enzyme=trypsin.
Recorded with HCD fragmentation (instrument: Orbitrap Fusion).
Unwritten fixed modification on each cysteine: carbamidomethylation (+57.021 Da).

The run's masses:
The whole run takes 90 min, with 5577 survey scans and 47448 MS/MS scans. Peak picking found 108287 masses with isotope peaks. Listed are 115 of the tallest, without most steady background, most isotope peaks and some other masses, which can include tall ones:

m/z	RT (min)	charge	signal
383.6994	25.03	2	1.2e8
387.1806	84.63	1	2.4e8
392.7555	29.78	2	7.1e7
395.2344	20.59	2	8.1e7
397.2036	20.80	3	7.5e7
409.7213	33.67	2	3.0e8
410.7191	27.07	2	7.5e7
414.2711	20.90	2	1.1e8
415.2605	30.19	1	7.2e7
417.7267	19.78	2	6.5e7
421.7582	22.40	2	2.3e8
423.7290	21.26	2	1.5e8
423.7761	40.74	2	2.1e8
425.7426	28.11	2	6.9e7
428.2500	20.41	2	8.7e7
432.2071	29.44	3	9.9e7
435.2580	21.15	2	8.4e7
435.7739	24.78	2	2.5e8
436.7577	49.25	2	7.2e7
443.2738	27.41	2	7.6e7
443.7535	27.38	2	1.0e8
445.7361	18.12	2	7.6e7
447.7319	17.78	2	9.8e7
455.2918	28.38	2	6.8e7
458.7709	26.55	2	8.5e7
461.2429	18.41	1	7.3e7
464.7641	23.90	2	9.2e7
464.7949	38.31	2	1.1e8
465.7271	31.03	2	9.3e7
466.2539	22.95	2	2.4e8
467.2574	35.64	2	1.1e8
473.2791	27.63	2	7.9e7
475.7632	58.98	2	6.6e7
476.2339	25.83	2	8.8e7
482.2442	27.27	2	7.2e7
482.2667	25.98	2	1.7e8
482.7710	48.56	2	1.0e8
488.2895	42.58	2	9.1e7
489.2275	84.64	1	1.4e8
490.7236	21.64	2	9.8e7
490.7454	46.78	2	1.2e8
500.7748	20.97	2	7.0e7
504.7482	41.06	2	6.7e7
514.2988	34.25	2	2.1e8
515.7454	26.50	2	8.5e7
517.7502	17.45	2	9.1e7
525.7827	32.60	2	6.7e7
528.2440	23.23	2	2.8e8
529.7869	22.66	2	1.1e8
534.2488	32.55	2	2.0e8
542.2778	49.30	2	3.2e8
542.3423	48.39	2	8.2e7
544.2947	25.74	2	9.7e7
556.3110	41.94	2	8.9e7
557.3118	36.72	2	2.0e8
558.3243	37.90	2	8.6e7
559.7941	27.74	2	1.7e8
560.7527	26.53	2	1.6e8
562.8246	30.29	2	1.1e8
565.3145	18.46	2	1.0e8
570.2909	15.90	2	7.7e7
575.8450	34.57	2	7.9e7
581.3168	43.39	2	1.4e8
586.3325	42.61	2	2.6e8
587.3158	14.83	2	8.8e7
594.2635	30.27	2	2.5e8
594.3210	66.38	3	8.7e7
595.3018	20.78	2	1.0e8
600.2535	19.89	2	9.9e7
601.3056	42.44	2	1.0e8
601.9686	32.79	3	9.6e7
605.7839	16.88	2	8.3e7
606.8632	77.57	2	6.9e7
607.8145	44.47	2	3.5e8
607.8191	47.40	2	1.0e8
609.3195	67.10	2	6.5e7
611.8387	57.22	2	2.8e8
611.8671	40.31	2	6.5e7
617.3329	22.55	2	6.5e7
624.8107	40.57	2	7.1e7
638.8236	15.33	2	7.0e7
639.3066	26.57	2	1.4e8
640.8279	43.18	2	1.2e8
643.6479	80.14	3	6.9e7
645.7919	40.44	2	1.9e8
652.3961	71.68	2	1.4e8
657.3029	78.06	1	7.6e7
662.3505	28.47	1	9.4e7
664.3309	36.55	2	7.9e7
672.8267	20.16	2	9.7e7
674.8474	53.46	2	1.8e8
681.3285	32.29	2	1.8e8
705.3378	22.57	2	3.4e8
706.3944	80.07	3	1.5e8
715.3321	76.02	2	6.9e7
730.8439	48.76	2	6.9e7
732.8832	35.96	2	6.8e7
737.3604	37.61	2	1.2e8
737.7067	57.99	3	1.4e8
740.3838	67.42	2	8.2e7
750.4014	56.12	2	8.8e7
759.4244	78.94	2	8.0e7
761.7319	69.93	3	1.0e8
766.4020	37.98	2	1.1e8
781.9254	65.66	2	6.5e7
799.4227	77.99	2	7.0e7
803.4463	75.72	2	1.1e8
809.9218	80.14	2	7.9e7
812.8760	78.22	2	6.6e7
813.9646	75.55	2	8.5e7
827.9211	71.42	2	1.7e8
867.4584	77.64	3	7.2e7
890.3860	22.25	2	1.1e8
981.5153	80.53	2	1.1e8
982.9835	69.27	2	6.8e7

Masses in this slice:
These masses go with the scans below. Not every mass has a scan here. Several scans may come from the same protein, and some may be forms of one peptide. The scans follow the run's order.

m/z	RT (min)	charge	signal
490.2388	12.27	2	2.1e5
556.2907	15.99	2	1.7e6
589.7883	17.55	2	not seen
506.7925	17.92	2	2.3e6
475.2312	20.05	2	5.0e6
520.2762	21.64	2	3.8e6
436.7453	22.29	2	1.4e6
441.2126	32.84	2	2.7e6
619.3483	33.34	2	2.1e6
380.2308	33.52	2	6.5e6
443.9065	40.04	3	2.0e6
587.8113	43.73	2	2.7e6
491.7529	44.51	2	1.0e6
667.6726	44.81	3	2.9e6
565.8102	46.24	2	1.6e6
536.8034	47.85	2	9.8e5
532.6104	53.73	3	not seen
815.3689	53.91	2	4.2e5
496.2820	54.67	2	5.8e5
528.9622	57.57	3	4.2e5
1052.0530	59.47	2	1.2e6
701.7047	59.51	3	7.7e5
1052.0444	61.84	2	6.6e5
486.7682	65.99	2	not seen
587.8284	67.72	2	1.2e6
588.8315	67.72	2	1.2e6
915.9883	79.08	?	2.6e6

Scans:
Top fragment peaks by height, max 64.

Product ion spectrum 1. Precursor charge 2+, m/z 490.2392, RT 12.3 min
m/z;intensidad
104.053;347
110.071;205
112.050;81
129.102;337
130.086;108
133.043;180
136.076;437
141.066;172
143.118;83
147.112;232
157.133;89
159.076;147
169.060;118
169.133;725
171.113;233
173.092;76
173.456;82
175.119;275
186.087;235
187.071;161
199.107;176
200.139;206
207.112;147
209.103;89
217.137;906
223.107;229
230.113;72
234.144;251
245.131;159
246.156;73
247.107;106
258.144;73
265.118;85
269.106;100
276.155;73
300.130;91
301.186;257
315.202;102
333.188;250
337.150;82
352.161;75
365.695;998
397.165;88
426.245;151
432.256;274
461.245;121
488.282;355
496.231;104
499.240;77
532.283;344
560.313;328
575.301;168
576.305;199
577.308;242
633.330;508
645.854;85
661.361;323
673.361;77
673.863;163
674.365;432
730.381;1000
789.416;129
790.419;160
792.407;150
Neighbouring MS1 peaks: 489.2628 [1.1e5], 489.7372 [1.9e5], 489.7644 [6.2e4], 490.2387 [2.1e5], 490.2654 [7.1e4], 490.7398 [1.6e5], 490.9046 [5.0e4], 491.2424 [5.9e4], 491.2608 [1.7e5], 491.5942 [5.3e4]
Ion assignments: 175.119 is y1 +R, 246.156 is y2 +A, 333.188 is y3 +S, 432.256 is y4 +V, 560.313 is y5 +Q, 661.361 is y6 +T, 792.407 is y7 +M, 187.071 is b2 +AD, 169.060 is b2-H2O, 159.076 is a2, 104.053 is M immonium
Putative peptide: ADMTQVSAR via the M+1 peak [confident, 99%]

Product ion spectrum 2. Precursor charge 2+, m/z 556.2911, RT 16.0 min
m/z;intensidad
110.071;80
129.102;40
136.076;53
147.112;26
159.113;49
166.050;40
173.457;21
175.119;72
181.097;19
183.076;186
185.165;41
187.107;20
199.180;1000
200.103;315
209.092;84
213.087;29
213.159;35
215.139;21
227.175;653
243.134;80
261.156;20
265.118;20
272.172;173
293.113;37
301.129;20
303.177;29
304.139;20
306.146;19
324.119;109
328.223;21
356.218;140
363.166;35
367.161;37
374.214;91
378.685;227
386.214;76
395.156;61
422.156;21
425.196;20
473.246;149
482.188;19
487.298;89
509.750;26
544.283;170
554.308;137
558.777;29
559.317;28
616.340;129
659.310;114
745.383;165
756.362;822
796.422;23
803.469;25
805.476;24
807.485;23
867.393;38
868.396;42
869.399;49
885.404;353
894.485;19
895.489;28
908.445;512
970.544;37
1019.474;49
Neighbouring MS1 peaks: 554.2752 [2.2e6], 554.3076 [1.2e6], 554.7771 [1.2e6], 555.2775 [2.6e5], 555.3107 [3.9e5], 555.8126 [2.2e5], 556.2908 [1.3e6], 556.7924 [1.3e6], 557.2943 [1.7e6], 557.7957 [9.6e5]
Ion assignments: 175.119 is y1 +R, 272.172 is y2 +P, 386.214 is y3 +N, 473.246 is y4 +S, 544.283 is y5 +A, 659.310 is y6 +D, 756.362 is y7 +P, 378.685 is y7++, 885.404 is y8 +E, 227.175 is b2 +LI, 356.218 is b3 +E, 867.393 is y8-H2O, 199.180 is a2, 328.223 is a3, 213.087 is int. PD, 215.139 is int. IE-CO, 243.134 is int. IE
Putative peptide: LIEPDASNPR [confident, 99%]

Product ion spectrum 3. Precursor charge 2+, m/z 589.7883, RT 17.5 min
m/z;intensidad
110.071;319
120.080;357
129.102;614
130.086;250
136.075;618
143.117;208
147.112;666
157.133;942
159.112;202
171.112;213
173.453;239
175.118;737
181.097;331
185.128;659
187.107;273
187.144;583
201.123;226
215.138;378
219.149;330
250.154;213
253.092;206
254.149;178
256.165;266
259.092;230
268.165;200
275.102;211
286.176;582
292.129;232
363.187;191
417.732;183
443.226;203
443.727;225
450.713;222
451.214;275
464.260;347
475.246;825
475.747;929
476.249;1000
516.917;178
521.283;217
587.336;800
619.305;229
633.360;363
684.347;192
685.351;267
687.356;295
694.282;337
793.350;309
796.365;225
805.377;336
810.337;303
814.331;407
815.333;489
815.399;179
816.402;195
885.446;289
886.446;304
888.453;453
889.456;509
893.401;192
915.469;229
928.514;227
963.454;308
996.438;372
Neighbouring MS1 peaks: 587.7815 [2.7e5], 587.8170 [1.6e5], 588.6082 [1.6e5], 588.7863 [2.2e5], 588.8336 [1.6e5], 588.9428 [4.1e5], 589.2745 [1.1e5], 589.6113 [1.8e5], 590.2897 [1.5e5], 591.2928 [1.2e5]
Ion assignments: 147.112 is y1 +K, 633.360 is y5, 885.446 is y7 +HD, 443.226 is y7++, 292.129 is b2 +YQ, 129.102 is y1-H2O, 130.086 is y1-NH3, 275.102 is b2-NH3, 110.071 is H immonium, 120.080 is F immonium, 136.075 is Y immonium, 443.727 is y7++ isotope, 886.446 is y7 isotope
Putative peptide: YQHDPEFIK via the M+2 peak [unlikely, 25%]

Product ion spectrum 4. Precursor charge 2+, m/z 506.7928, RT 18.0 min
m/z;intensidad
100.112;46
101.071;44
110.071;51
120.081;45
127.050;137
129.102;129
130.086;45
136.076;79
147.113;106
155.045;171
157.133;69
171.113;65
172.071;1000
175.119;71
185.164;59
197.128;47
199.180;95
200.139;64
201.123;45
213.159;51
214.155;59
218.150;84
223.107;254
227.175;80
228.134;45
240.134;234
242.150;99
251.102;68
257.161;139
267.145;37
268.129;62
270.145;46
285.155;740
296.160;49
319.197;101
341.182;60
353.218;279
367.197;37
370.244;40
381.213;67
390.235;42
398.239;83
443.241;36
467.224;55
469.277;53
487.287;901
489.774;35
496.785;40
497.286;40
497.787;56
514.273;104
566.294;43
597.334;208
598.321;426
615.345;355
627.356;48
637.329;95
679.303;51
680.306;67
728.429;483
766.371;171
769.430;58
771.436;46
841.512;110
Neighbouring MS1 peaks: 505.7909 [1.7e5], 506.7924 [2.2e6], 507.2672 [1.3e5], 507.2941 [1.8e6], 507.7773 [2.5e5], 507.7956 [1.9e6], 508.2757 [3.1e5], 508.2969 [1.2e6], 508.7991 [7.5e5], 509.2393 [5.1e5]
Ion assignments: 175.119 is y1 +R, 514.273 is y5, 627.356 is y6 +L, 769.430 is y8 +AA, 242.150 is b2 +QL, 296.160 is b3-NH3, 367.197 is b4-NH3, 101.071 is a1, 214.155 is a2, 496.785 is p-H2O++, 497.286 is p-H2O++ isotope, 497.787 is p-H2O++ 2nd isotope
Putative peptide: QLAALGGQPR via the M+2 peak [unlikely, 35%]

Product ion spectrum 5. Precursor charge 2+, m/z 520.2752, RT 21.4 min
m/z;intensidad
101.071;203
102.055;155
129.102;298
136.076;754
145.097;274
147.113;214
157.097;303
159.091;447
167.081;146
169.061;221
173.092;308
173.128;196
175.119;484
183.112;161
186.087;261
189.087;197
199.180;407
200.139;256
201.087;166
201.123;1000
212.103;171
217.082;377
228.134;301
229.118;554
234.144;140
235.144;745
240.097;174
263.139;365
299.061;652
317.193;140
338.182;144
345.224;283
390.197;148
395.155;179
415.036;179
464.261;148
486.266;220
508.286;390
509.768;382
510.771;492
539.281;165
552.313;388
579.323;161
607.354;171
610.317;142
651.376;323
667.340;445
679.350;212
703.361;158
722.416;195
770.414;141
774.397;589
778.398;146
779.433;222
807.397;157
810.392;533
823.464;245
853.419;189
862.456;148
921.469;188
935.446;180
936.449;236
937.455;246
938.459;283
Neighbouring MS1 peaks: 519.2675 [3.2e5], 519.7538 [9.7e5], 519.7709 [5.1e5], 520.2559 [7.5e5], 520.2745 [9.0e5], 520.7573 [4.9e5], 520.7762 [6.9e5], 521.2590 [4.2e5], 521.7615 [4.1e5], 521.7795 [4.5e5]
Ion assignments: 175.119 is y1 +R, 338.182 is y2 +Y, 552.313 is y4 +TI, 651.376 is y5 +V, 722.416 is y6 +A, 823.464 is y7 +T, 217.082 is b2 +TD, 317.193 is y5-H2O++, 921.469 is y8-NH3, 189.087 is a2, 136.076 is Y immonium
Putative peptide: TDTAVTIYR [confident, 99%]

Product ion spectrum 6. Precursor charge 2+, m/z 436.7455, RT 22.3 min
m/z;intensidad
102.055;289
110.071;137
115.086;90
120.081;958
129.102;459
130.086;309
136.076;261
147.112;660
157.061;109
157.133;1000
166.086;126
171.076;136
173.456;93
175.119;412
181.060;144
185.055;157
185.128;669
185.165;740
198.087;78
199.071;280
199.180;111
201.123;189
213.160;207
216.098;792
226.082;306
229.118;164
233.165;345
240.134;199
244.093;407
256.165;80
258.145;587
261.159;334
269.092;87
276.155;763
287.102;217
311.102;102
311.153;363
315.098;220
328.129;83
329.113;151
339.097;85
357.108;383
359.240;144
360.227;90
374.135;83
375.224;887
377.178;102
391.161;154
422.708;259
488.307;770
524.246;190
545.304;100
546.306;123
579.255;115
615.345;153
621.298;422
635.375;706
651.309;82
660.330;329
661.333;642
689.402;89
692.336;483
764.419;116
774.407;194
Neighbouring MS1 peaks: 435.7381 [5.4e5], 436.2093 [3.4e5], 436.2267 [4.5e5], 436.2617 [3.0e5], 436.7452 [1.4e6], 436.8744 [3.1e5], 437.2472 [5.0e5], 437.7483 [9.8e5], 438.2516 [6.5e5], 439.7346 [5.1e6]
Ion assignments: 175.119 is y1 +R, 359.240 is y3 +AL, 545.304 is y5 +AD, 660.330 is y6 +D, 213.160 is b2 +VI, 185.165 is a2
Putative peptide: VIDADALR [possible, 60%]

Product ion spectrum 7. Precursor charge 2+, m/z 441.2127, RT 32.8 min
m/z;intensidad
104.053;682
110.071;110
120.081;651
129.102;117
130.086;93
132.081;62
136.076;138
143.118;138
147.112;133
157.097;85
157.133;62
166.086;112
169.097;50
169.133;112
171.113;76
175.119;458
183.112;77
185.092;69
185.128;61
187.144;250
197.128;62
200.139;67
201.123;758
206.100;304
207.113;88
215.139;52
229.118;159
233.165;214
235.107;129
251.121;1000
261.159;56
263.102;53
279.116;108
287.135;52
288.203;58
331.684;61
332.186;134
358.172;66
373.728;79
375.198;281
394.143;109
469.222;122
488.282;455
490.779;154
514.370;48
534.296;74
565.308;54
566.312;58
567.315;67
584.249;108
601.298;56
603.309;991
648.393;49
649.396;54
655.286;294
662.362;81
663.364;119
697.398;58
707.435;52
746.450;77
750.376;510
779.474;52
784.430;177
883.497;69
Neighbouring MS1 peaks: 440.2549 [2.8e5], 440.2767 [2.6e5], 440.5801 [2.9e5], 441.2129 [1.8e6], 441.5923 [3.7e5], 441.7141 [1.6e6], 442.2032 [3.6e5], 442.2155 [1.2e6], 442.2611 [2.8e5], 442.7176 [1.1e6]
Ion assignments: 175.119 is y1 +R, 375.198 is y3 +AE, 488.282 is y4 +I, 603.309 is y5 +D, 750.376 is y6 +F, 279.116 is b2 +MF, 394.143 is b3 +D, 287.135 is y2-NH3, 358.172 is y3-NH3, 251.121 is a2, 157.133 is int. IA-CO, 185.128 is int. IA, 201.123 is int. DI-CO, 229.118 is int. DI, 235.107 is int. FD-CO, 263.102 is int. FD, 104.053 is M immonium, 120.081 is F immonium
Putative peptide: MFDIAER [confident, 99%]

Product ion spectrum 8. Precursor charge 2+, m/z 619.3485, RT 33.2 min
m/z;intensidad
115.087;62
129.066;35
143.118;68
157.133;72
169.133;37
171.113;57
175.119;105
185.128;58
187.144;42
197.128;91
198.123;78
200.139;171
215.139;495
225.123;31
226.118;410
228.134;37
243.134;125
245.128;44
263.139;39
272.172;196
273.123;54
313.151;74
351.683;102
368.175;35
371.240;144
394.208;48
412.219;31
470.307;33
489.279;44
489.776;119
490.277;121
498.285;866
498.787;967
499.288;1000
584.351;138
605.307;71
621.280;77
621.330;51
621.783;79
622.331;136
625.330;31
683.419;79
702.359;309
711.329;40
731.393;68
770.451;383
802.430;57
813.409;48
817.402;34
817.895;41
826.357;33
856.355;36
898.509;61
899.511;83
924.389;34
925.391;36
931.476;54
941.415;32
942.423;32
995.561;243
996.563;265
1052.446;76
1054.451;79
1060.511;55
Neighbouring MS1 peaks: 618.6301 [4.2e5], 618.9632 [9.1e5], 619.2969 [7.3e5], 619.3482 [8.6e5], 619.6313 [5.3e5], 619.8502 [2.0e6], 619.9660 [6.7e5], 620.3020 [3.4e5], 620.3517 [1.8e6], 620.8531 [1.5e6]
Ion assignments: 175.119 is y1 +R, 272.172 is y2 +P, 371.240 is y3 +V, 470.307 is y4 +V, 584.351 is y5 +N, 683.419 is y6 +V, 770.451 is y7 +S, 898.509 is y8 +Q, 995.561 is y9 +P, 498.285 is y9++, 243.134 is b2 +EI, 489.279 is y9-H2O++, 489.776 is y9-NH3++, 225.123 is b2-H2O, 215.139 is a2, 313.151 is int. PQS, 412.219 is int. PQSV, 625.330 is int. PQSVNV, 490.277 is y9-NH3++ isotope, 498.787 is y9++ isotope, 499.288 is y9++ 2nd isotope, 996.563 is y9 isotope
Putative peptide: EIPQSVNVVPR [confident, 99%]

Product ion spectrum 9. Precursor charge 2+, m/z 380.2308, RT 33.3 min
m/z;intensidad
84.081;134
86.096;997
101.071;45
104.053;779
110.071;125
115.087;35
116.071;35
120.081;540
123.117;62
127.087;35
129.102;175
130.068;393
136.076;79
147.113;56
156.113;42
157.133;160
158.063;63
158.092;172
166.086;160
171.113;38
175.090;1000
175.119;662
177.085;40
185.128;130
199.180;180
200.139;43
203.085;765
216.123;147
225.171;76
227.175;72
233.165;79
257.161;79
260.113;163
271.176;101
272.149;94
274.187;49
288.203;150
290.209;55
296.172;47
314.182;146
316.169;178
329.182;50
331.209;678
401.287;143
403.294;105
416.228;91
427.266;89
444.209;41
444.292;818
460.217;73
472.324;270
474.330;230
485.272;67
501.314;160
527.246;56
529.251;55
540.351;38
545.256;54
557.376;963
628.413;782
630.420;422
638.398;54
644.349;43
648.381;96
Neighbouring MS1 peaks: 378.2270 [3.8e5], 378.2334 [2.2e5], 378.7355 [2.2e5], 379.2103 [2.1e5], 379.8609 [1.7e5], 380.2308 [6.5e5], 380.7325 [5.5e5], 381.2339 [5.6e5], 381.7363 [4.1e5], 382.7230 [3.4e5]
Ion assignments: 175.119 is y1 +R, 274.187 is y2 +V, 331.209 is y3 +G, 444.292 is y4 +L, 557.376 is y5 +L, 628.413 is y6 +A, 203.085 is b2 +MA, 316.169 is b3 +L, 158.092 is y1-NH3, 257.161 is y2-NH3, 314.182 is y3-NH3, 427.266 is y4-NH3, 540.351 is y5-NH3, 175.090 is a2, 157.133 is int. AL-CO, 171.113 is int. LG, 185.128 is int. AL, 199.180 is int. LL-CO, 227.175 is int. LL, 86.096 is L/I immonium, 104.053 is M immonium
Putative peptide: MALLGVR [confident, 99%]

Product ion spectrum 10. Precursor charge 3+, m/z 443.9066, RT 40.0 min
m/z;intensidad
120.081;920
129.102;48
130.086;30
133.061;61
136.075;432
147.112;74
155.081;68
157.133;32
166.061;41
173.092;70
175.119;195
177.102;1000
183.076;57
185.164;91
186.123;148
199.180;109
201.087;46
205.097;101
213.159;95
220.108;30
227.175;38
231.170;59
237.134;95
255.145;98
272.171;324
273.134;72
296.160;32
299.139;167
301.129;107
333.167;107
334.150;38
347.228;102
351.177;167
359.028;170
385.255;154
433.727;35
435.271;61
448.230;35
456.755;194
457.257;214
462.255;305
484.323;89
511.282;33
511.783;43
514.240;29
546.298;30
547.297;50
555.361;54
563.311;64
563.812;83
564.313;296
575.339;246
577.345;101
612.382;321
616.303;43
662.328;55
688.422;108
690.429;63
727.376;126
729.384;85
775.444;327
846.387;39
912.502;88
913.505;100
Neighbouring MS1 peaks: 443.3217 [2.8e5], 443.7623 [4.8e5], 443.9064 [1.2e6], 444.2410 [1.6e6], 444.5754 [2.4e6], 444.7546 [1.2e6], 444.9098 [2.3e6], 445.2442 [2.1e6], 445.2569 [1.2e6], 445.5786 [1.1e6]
Ion assignments: 175.119 is y1 +R, 272.171 is y2 +P, 385.255 is y3 +I, 484.323 is y4 +V, 555.361 is y5 +A, 612.382 is y6 +G, 775.444 is y7 +Y, 912.502 is y8 +H, 456.755 is y8++, 563.311 is y10++ +NV, 205.097 is b2 +GF, 846.387 is b8, 255.145 is y2-NH3, 301.129 is b3-H2O, 177.102 is a2, 185.164 is int. VI-CO, 213.159 is int. VI, 237.134 is int. VH, 351.177 is int. NVH, 514.240 is int. NVHY, 120.081 is F immonium, 136.075 is Y immonium, 457.257 is y8++ isotope, 563.812 is y10++ isotope, 913.505 is y8 isotope
Putative peptide: GFNVHYGAVIPR [confident, 99%]

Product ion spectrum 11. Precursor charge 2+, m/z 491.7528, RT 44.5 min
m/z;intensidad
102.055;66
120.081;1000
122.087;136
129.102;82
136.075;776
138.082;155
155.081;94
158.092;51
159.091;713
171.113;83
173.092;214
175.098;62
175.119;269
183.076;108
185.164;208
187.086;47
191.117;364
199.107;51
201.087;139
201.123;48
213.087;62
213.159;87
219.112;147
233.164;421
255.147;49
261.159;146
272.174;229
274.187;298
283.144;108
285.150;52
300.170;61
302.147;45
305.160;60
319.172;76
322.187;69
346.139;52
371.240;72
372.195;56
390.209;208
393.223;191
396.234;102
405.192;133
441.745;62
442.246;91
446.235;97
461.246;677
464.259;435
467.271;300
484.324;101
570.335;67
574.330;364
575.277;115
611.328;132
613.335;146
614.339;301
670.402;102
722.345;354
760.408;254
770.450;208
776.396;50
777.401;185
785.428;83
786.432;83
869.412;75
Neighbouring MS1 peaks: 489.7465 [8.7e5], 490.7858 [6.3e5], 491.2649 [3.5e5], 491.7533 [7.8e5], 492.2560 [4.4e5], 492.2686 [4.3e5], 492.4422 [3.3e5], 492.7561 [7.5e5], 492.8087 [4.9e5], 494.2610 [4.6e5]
Ion assignments: 175.119 is y1 +R, 274.187 is y2 +V, 446.235 is y4 +GD, 575.277 is y5 +E, 722.345 is y6 +F, 869.412 is y7 +F, 261.159 is b2 +LF, 158.092 is y1-NH3, 233.164 is a2, 102.055 is E immonium, 120.081 is F immonium
Putative peptide: LFFEGDVR [confident, 99%]

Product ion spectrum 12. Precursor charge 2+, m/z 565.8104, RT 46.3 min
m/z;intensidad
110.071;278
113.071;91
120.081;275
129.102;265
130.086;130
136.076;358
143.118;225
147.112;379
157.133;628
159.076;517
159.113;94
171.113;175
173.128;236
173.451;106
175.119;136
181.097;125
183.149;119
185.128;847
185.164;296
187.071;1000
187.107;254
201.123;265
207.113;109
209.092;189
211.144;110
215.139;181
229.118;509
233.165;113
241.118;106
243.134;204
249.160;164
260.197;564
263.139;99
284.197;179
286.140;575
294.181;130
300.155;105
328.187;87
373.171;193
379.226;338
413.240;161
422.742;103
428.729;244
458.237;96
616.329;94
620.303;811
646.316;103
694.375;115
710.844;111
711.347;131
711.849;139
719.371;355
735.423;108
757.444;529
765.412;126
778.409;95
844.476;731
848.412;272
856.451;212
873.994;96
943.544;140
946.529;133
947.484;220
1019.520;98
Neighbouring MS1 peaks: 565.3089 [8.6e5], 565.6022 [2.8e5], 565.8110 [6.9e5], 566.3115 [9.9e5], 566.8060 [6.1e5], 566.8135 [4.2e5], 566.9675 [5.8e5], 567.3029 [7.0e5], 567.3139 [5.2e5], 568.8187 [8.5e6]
Ion assignments: 147.112 is y1 +K, 757.444 is y7, 379.226 is y7++, 844.476 is y8 +S, 422.742 is y8++, 943.544 is y9 +V, 187.071 is b2 +DA, 286.140 is b3 +V, 373.171 is b4 +S, 129.102 is y1-H2O, 130.086 is y1-NH3, 201.123 is y2-NH3, 159.076 is a2, 300.155 is int. DLA
Putative peptide: DAVSPLTDLAK via the M+1 peak [likely, 65%]

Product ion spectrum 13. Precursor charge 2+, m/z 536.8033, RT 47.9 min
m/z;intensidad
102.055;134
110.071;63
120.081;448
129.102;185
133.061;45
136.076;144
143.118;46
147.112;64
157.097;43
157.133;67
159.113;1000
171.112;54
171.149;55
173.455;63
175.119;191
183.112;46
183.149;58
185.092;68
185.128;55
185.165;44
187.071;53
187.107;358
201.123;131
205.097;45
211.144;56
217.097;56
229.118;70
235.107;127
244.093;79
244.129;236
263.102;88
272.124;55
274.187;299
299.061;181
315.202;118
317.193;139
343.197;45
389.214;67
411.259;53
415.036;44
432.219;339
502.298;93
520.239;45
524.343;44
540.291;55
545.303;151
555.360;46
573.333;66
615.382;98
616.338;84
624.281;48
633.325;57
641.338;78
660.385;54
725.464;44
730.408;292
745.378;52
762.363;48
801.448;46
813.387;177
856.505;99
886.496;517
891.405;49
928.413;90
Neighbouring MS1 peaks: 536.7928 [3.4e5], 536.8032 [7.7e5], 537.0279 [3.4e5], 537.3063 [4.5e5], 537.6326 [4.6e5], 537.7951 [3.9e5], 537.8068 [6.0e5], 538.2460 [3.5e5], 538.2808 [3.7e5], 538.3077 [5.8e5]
Ion assignments: 175.119 is y1 +R, 274.187 is y2 +V, 389.214 is y3 +D, 502.298 is y4 +I, 615.382 is y5 +I, 730.408 is y6 +D, 886.496 is y8 +GV, 187.107 is b2 +SV, 244.129 is b3 +G, 343.197 is b4 +V, 159.113 is a2, 315.202 is a4, 129.102 is int. VG-CO, 157.097 is int. VG, 201.123 is int. DI-CO, 229.118 is int. DI, 272.124 is int. GVD
Putative peptide: SVGVDIIDVR [confident, 99%]

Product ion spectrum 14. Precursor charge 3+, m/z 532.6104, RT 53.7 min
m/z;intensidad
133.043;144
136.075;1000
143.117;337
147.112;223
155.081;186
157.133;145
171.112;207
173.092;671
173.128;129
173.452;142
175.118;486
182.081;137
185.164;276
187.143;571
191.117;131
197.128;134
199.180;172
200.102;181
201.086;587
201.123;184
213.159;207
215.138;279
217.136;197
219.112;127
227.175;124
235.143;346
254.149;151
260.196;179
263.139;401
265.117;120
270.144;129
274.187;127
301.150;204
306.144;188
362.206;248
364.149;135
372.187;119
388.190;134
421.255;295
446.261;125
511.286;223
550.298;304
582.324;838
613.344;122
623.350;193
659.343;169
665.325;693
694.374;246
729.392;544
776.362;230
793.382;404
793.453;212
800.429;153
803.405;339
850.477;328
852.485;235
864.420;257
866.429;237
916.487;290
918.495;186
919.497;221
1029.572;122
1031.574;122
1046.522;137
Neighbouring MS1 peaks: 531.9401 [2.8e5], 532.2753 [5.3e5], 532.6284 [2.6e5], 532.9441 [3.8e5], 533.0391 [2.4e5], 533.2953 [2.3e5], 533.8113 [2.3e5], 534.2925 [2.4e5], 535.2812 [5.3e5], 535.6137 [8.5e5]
Ion assignments: 175.118 is y1 +R, 274.187 is y2 +V, 421.255 is y3 +F, 550.298 is y4 +E, 665.325 is y5 +D, 793.382 is y6 +Q, 864.420 is y7 +A, 301.150 is b3 +KGD, 511.286 is b5 +PI, 582.324 is b6 +A, 729.392 is b7 +F, 800.429 is b8 +A, 776.362 is y6-NH3, 388.190 is y6-H2O++
Putative peptide: KGDPIAFAQDEFVR via the M+3 peak [confident, 99%]

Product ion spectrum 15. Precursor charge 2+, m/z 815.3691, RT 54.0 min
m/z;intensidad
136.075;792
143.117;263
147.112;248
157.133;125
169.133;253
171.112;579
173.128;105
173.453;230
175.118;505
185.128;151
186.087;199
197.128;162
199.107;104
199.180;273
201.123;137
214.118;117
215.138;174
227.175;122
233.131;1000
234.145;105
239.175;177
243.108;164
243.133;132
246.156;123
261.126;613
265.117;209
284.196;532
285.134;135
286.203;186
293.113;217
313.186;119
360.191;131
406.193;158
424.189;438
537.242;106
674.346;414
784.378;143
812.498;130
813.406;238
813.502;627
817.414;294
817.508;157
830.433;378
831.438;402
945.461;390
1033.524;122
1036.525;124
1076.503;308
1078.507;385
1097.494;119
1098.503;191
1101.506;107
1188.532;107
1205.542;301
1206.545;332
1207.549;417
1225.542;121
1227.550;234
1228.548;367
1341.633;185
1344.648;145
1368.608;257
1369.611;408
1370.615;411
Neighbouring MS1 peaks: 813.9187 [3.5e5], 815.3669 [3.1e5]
Ion assignments: 175.118 is y1 +R, 246.156 is y2 +A, 674.346 is y6, 830.433 is y8 +GV, 945.461 is y9 +D, 1076.503 is y10 +M, 1205.542 is y11 +E, 1368.608 is y12 +Y, 261.126 is b2 +M(ox)L, 424.189 is b3 +Y, 813.406 is y8-NH3, 197.128 is b2-CH4SO, 360.191 is b3-CH4SO, 233.131 is a2, 214.118 is int. GVG, 136.075 is Y immonium, 831.438 is y8 isotope, 1206.545 is y11 isotope, 1207.549 is y11 2nd isotope, 1369.611 is y12 isotope, 1370.615 is y12 2nd isotope
Putative peptide: M(ox)LYEMDGVGEELAR via the M+1 peak [confident, 99%]

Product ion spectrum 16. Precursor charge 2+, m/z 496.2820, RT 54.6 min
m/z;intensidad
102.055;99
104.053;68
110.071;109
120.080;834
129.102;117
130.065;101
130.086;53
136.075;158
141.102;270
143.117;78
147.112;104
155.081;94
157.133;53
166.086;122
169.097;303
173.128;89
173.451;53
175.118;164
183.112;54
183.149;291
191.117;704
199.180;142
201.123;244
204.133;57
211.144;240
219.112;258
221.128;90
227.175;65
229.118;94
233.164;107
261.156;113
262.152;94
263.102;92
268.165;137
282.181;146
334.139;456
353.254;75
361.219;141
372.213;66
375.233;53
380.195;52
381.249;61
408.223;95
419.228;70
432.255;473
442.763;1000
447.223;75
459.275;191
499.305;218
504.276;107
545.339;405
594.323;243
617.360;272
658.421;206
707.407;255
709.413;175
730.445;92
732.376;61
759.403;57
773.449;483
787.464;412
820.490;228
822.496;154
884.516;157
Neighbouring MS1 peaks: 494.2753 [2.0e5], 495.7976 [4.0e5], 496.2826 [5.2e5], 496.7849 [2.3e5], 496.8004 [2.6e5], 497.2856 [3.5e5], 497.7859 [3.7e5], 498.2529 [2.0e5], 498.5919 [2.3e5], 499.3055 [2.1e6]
Ion assignments: 175.118 is y1 +R, 262.152 is y2 +S, 361.219 is y3 +V, 432.255 is y4 +A, 545.339 is y5 +L, 658.421 is y6 +L, 773.449 is y7 +D, 219.112 is b2 +AF, 334.139 is b3 +D, 447.223 is b4 +L, 191.117 is a2, 419.228 is a4, 120.080 is F immonium
Putative peptide: AFDLLAVSR [confident, 99%]
Probably co-isolated: APLLSVFGGK [z=2] - 147.112 is y1, 169.097 is b2, 204.133 is y2, 261.156 is y3, 282.181 is b3, 408.223 is y4, 594.323 is y6, 707.407 is y7, 820.490 is y8

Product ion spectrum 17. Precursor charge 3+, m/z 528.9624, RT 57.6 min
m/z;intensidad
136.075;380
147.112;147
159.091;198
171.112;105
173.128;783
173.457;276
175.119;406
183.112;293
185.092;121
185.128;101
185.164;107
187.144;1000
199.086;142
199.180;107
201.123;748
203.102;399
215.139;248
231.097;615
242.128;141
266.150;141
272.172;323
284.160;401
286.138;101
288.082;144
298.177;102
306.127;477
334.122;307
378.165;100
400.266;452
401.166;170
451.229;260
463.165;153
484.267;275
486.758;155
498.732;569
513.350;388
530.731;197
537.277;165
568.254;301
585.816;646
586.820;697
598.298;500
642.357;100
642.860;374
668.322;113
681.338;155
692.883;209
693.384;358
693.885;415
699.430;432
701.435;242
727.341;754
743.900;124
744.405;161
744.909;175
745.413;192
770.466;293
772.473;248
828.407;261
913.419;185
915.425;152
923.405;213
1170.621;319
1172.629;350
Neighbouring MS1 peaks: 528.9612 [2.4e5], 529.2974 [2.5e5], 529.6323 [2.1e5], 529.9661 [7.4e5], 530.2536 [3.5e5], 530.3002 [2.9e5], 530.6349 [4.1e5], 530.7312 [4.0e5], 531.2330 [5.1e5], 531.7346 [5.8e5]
Ion assignments: 175.119 is y1 +R, 272.172 is y2 +P, 400.266 is y3 +K, 513.350 is y4 +I, 699.430 is y5 +W, 770.466 is y6 +A, 1170.621 is y10, 585.816 is y10++, 642.357 is y11++ +I, 692.883 is y12++ +T, 201.123 is b2 +VT, 183.112 is b2-H2O, 284.160 is b3-H2O, 173.128 is a2, 286.138 is int. IGD, 288.082 is int. GDD, 401.166 is int. IGDD, 159.091 is W immonium
Putative peptide: VTTIGDDIAWIKPR [confident, 99%]
Probably co-isolated: TEFLFMDR [z=2] - 231.097 is b2, 378.165 is b3, 568.254 is y4, 681.338 is y5, 828.407 is y6

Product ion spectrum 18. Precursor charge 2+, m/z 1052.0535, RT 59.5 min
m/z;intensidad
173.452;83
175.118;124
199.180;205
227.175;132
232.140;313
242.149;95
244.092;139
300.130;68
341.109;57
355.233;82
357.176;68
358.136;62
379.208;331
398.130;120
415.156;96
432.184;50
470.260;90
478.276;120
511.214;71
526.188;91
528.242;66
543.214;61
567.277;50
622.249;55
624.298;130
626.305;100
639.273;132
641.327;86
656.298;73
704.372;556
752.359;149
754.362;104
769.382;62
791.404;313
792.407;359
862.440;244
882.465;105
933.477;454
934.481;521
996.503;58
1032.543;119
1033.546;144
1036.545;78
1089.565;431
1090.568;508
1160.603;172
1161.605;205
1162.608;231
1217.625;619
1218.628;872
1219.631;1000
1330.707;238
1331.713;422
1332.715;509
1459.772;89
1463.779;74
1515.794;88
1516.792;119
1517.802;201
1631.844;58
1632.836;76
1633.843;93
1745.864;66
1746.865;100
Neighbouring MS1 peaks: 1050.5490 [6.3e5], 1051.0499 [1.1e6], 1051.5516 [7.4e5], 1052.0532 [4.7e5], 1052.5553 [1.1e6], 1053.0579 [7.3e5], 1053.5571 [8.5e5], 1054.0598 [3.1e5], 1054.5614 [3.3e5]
Ion assignments: 175.118 is y1 +R, 232.140 is y2 +G, 379.208 is y3 +F, 478.276 is y4 +V, 704.372 is y6 +PE, 791.404 is y7 +S, 862.440 is y8 +A, 227.175 is b2 +LL, 355.233 is b3 +Q, 1036.545 is b11-H2O, 199.180 is a2, 792.407 is y7 isotope
Putative peptide: LLQADGQLGTGVSASPEVFGR via the M+1 peak [probable, 85%]

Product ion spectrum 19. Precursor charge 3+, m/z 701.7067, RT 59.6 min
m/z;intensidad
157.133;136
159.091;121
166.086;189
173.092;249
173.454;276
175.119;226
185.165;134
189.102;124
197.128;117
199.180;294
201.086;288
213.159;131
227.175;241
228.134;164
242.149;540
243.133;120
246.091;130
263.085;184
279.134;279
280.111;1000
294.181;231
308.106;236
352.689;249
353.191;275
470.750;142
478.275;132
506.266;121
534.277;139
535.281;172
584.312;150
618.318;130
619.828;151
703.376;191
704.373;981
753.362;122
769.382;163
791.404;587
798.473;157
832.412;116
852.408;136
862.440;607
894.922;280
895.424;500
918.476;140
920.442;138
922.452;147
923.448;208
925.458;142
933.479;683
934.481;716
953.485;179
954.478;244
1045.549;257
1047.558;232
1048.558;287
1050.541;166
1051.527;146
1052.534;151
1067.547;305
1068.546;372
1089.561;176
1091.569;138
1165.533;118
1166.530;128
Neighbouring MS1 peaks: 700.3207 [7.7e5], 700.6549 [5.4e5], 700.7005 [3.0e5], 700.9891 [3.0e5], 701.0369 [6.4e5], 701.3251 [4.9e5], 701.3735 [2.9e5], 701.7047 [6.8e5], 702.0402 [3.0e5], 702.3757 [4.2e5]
Ion assignments: 175.119 is y1 +R, 478.275 is y4 +VFG, 704.373 is y6 +PE, 352.689 is y6++, 791.404 is y7 +S, 862.440 is y8 +A, 227.175 is b2 +LL, 199.180 is a2, 353.191 is y6++ isotope
Putative peptide: LLQADGQLGTGVSASPEVFGR via the M+1 peak [probable, 85%]

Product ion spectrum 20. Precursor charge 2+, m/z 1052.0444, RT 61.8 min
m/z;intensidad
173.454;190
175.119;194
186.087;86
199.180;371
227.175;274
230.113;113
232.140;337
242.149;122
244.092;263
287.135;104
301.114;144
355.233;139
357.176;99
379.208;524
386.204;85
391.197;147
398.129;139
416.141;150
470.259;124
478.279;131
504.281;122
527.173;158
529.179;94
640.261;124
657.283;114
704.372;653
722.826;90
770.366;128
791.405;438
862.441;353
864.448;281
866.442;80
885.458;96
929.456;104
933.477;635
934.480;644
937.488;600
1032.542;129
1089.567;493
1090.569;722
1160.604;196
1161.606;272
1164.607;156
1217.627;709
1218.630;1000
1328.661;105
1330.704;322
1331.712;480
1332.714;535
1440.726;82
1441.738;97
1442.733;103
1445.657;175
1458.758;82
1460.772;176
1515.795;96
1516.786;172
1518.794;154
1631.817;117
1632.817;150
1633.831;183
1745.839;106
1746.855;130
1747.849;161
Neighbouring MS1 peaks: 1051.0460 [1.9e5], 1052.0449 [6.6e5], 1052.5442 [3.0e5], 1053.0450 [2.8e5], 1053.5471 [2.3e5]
Ion assignments: 175.119 is y1 +R, 232.140 is y2 +G, 379.208 is y3 +F, 478.279 is y4 +V, 704.372 is y6 +PE, 791.405 is y7 +S, 862.441 is y8 +A, 1747.849 is y18, 227.175 is b2 +LL, 355.233 is b3 +Q, 929.456 is y19-H2O++, 199.180 is a2, 244.092 is int. ADG, 301.114 is int. DGQ
Putative peptide: LLQADGQLGTGVSASPEVFGR via the M+1 peak [probable, 85%]

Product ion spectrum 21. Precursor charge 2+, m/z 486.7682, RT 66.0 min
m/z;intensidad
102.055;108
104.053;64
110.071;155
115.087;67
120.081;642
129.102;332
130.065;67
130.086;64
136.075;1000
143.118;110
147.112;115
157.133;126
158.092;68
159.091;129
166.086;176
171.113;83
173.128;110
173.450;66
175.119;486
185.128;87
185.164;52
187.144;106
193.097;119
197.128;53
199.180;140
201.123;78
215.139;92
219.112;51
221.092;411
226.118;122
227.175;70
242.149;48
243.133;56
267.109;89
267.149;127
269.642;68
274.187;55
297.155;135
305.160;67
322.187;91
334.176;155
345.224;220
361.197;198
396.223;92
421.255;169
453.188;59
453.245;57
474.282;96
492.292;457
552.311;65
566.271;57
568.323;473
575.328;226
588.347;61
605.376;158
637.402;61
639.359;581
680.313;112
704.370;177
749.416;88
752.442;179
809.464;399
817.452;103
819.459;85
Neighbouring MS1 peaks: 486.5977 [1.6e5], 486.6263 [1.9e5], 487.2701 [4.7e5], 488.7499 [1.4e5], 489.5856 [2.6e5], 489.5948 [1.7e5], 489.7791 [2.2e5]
Ion assignments: 175.119 is y1 +R, 322.187 is y2 +F, 421.255 is y3 +V, 568.323 is y4 +F, 639.359 is y5 +A, 752.442 is y6 +L, 809.464 is y7 +G, 221.092 is b2 +YG, 334.176 is b3 +L, 158.092 is y1-NH3, 305.160 is y2-NH3, 193.097 is a2, 143.118 is int. GL-CO, 157.133 is int. LA-CO, 171.113 is int. GL, 185.128 is int. LA, 219.112 is int. AF, 242.149 is int. GLA, 120.081 is F immonium, 136.075 is Y immonium
Putative peptide: YGLAFVFR [confident, 99%]

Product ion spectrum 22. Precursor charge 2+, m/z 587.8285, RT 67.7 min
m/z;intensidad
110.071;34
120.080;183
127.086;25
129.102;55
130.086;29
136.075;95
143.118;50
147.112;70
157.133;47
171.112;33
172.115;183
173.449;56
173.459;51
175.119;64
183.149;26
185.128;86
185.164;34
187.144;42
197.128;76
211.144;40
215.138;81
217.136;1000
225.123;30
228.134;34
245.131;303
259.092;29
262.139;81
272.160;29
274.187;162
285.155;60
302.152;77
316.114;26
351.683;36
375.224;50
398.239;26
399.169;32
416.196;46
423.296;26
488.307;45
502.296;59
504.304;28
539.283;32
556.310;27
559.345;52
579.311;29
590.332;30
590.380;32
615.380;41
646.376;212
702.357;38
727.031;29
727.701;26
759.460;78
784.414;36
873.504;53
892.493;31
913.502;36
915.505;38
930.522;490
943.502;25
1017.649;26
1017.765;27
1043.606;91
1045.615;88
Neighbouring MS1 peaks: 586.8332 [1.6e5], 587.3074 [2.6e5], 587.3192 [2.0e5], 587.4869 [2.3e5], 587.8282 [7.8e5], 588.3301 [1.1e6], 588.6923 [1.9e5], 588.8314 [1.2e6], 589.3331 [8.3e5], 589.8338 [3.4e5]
Ion assignments: 147.112 is y1 +K, 262.139 is y2 +D, 375.224 is y3 +L, 488.307 is y4 +L, 559.345 is y5 +A, 646.376 is y6 +S, 759.460 is y7 +L, 873.504 is y8 +N, 930.522 is y9 +G, 1043.606 is y10 +L, 245.131 is b2 +ML, 302.152 is b3 +G, 416.196 is b4 +N, 129.102 is y1-H2O, 130.086 is y1-NH3, 399.169 is b4-NH3, 217.136 is a2, 579.311 is p-NH3++, 143.118 is int. LG-CO, 157.133 is int. AL-CO, 171.112 is int. LG, 185.128 is int. AL, 228.134 is int. NL, 272.160 is int. LSA, 285.155 is int. LGN, 398.239 is int. LGNL
Putative peptide: MLGNLSALLDK [confident, 99%]

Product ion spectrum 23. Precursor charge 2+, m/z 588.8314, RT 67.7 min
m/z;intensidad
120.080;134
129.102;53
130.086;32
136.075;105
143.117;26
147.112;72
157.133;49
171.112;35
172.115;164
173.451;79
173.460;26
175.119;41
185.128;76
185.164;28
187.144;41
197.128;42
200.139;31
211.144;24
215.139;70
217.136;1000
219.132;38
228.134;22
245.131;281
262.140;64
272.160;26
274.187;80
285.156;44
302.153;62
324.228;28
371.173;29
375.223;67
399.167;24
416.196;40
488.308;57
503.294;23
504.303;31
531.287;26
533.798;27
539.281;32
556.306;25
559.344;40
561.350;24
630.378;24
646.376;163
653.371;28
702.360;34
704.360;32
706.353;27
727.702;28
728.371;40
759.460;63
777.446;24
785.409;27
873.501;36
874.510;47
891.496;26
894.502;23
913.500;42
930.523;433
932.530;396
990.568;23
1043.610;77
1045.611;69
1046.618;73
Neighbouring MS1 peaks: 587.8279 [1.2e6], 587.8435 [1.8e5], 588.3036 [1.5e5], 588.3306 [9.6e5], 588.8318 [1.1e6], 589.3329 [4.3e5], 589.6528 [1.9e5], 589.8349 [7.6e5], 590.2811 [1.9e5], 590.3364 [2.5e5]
Ion assignments: 147.112 is y1 +K, 262.140 is y2 +D, 375.223 is y3 +L, 488.308 is y4 +L, 559.344 is y5 +A, 646.376 is y6 +S, 759.460 is y7 +L, 873.501 is y8 +N, 930.523 is y9 +G, 1043.610 is y10 +L, 245.131 is b2 +ML, 302.153 is b3 +G, 416.196 is b4 +N, 129.102 is y1-H2O, 130.086 is y1-NH3, 399.167 is b4-NH3, 217.136 is a2, 143.117 is int. LG-CO, 157.133 is int. AL-CO, 171.112 is int. LG, 185.128 is int. AL, 200.139 is int. NL-CO, 228.134 is int. NL, 272.160 is int. LSA, 285.156 is int. LGN, 874.510 is y8 isotope
Putative peptide: MLGNLSALLDK via the M+2 peak [confident, 99%]

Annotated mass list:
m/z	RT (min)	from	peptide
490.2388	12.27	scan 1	ADMTQVSAR via the M+1 peak
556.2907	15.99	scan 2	LIEPDASNPR
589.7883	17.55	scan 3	YQHDPEFIK via the M+2 peak (only a guess)
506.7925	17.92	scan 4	QLAALGGQPR via the M+2 peak (only a guess)
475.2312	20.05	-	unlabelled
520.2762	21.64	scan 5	TDTAVTIYR
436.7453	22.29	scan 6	VIDADALR (uncertain)
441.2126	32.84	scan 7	MFDIAER
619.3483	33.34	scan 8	EIPQSVNVVPR
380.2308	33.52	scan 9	MALLGVR
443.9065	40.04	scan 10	GFNVHYGAVIPR
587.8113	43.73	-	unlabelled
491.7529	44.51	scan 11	LFFEGDVR
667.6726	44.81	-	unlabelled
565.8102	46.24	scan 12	DAVSPLTDLAK via the M+1 peak (uncertain)
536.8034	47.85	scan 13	SVGVDIIDVR
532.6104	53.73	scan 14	KGDPIAFAQDEFVR via the M+3 peak
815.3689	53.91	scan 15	M(ox)LYEMDGVGEELAR via the M+1 peak
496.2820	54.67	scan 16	AFDLLAVSR
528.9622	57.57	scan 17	VTTIGDDIAWIKPR
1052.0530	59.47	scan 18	LLQADGQLGTGVSASPEVFGR via the M+1 peak
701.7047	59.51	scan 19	LLQADGQLGTGVSASPEVFGR via the M+1 peak
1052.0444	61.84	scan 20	LLQADGQLGTGVSASPEVFGR via the M+1 peak
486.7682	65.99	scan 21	YGLAFVFR
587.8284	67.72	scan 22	MLGNLSALLDK
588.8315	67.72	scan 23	MLGNLSALLDK via the M+2 peak
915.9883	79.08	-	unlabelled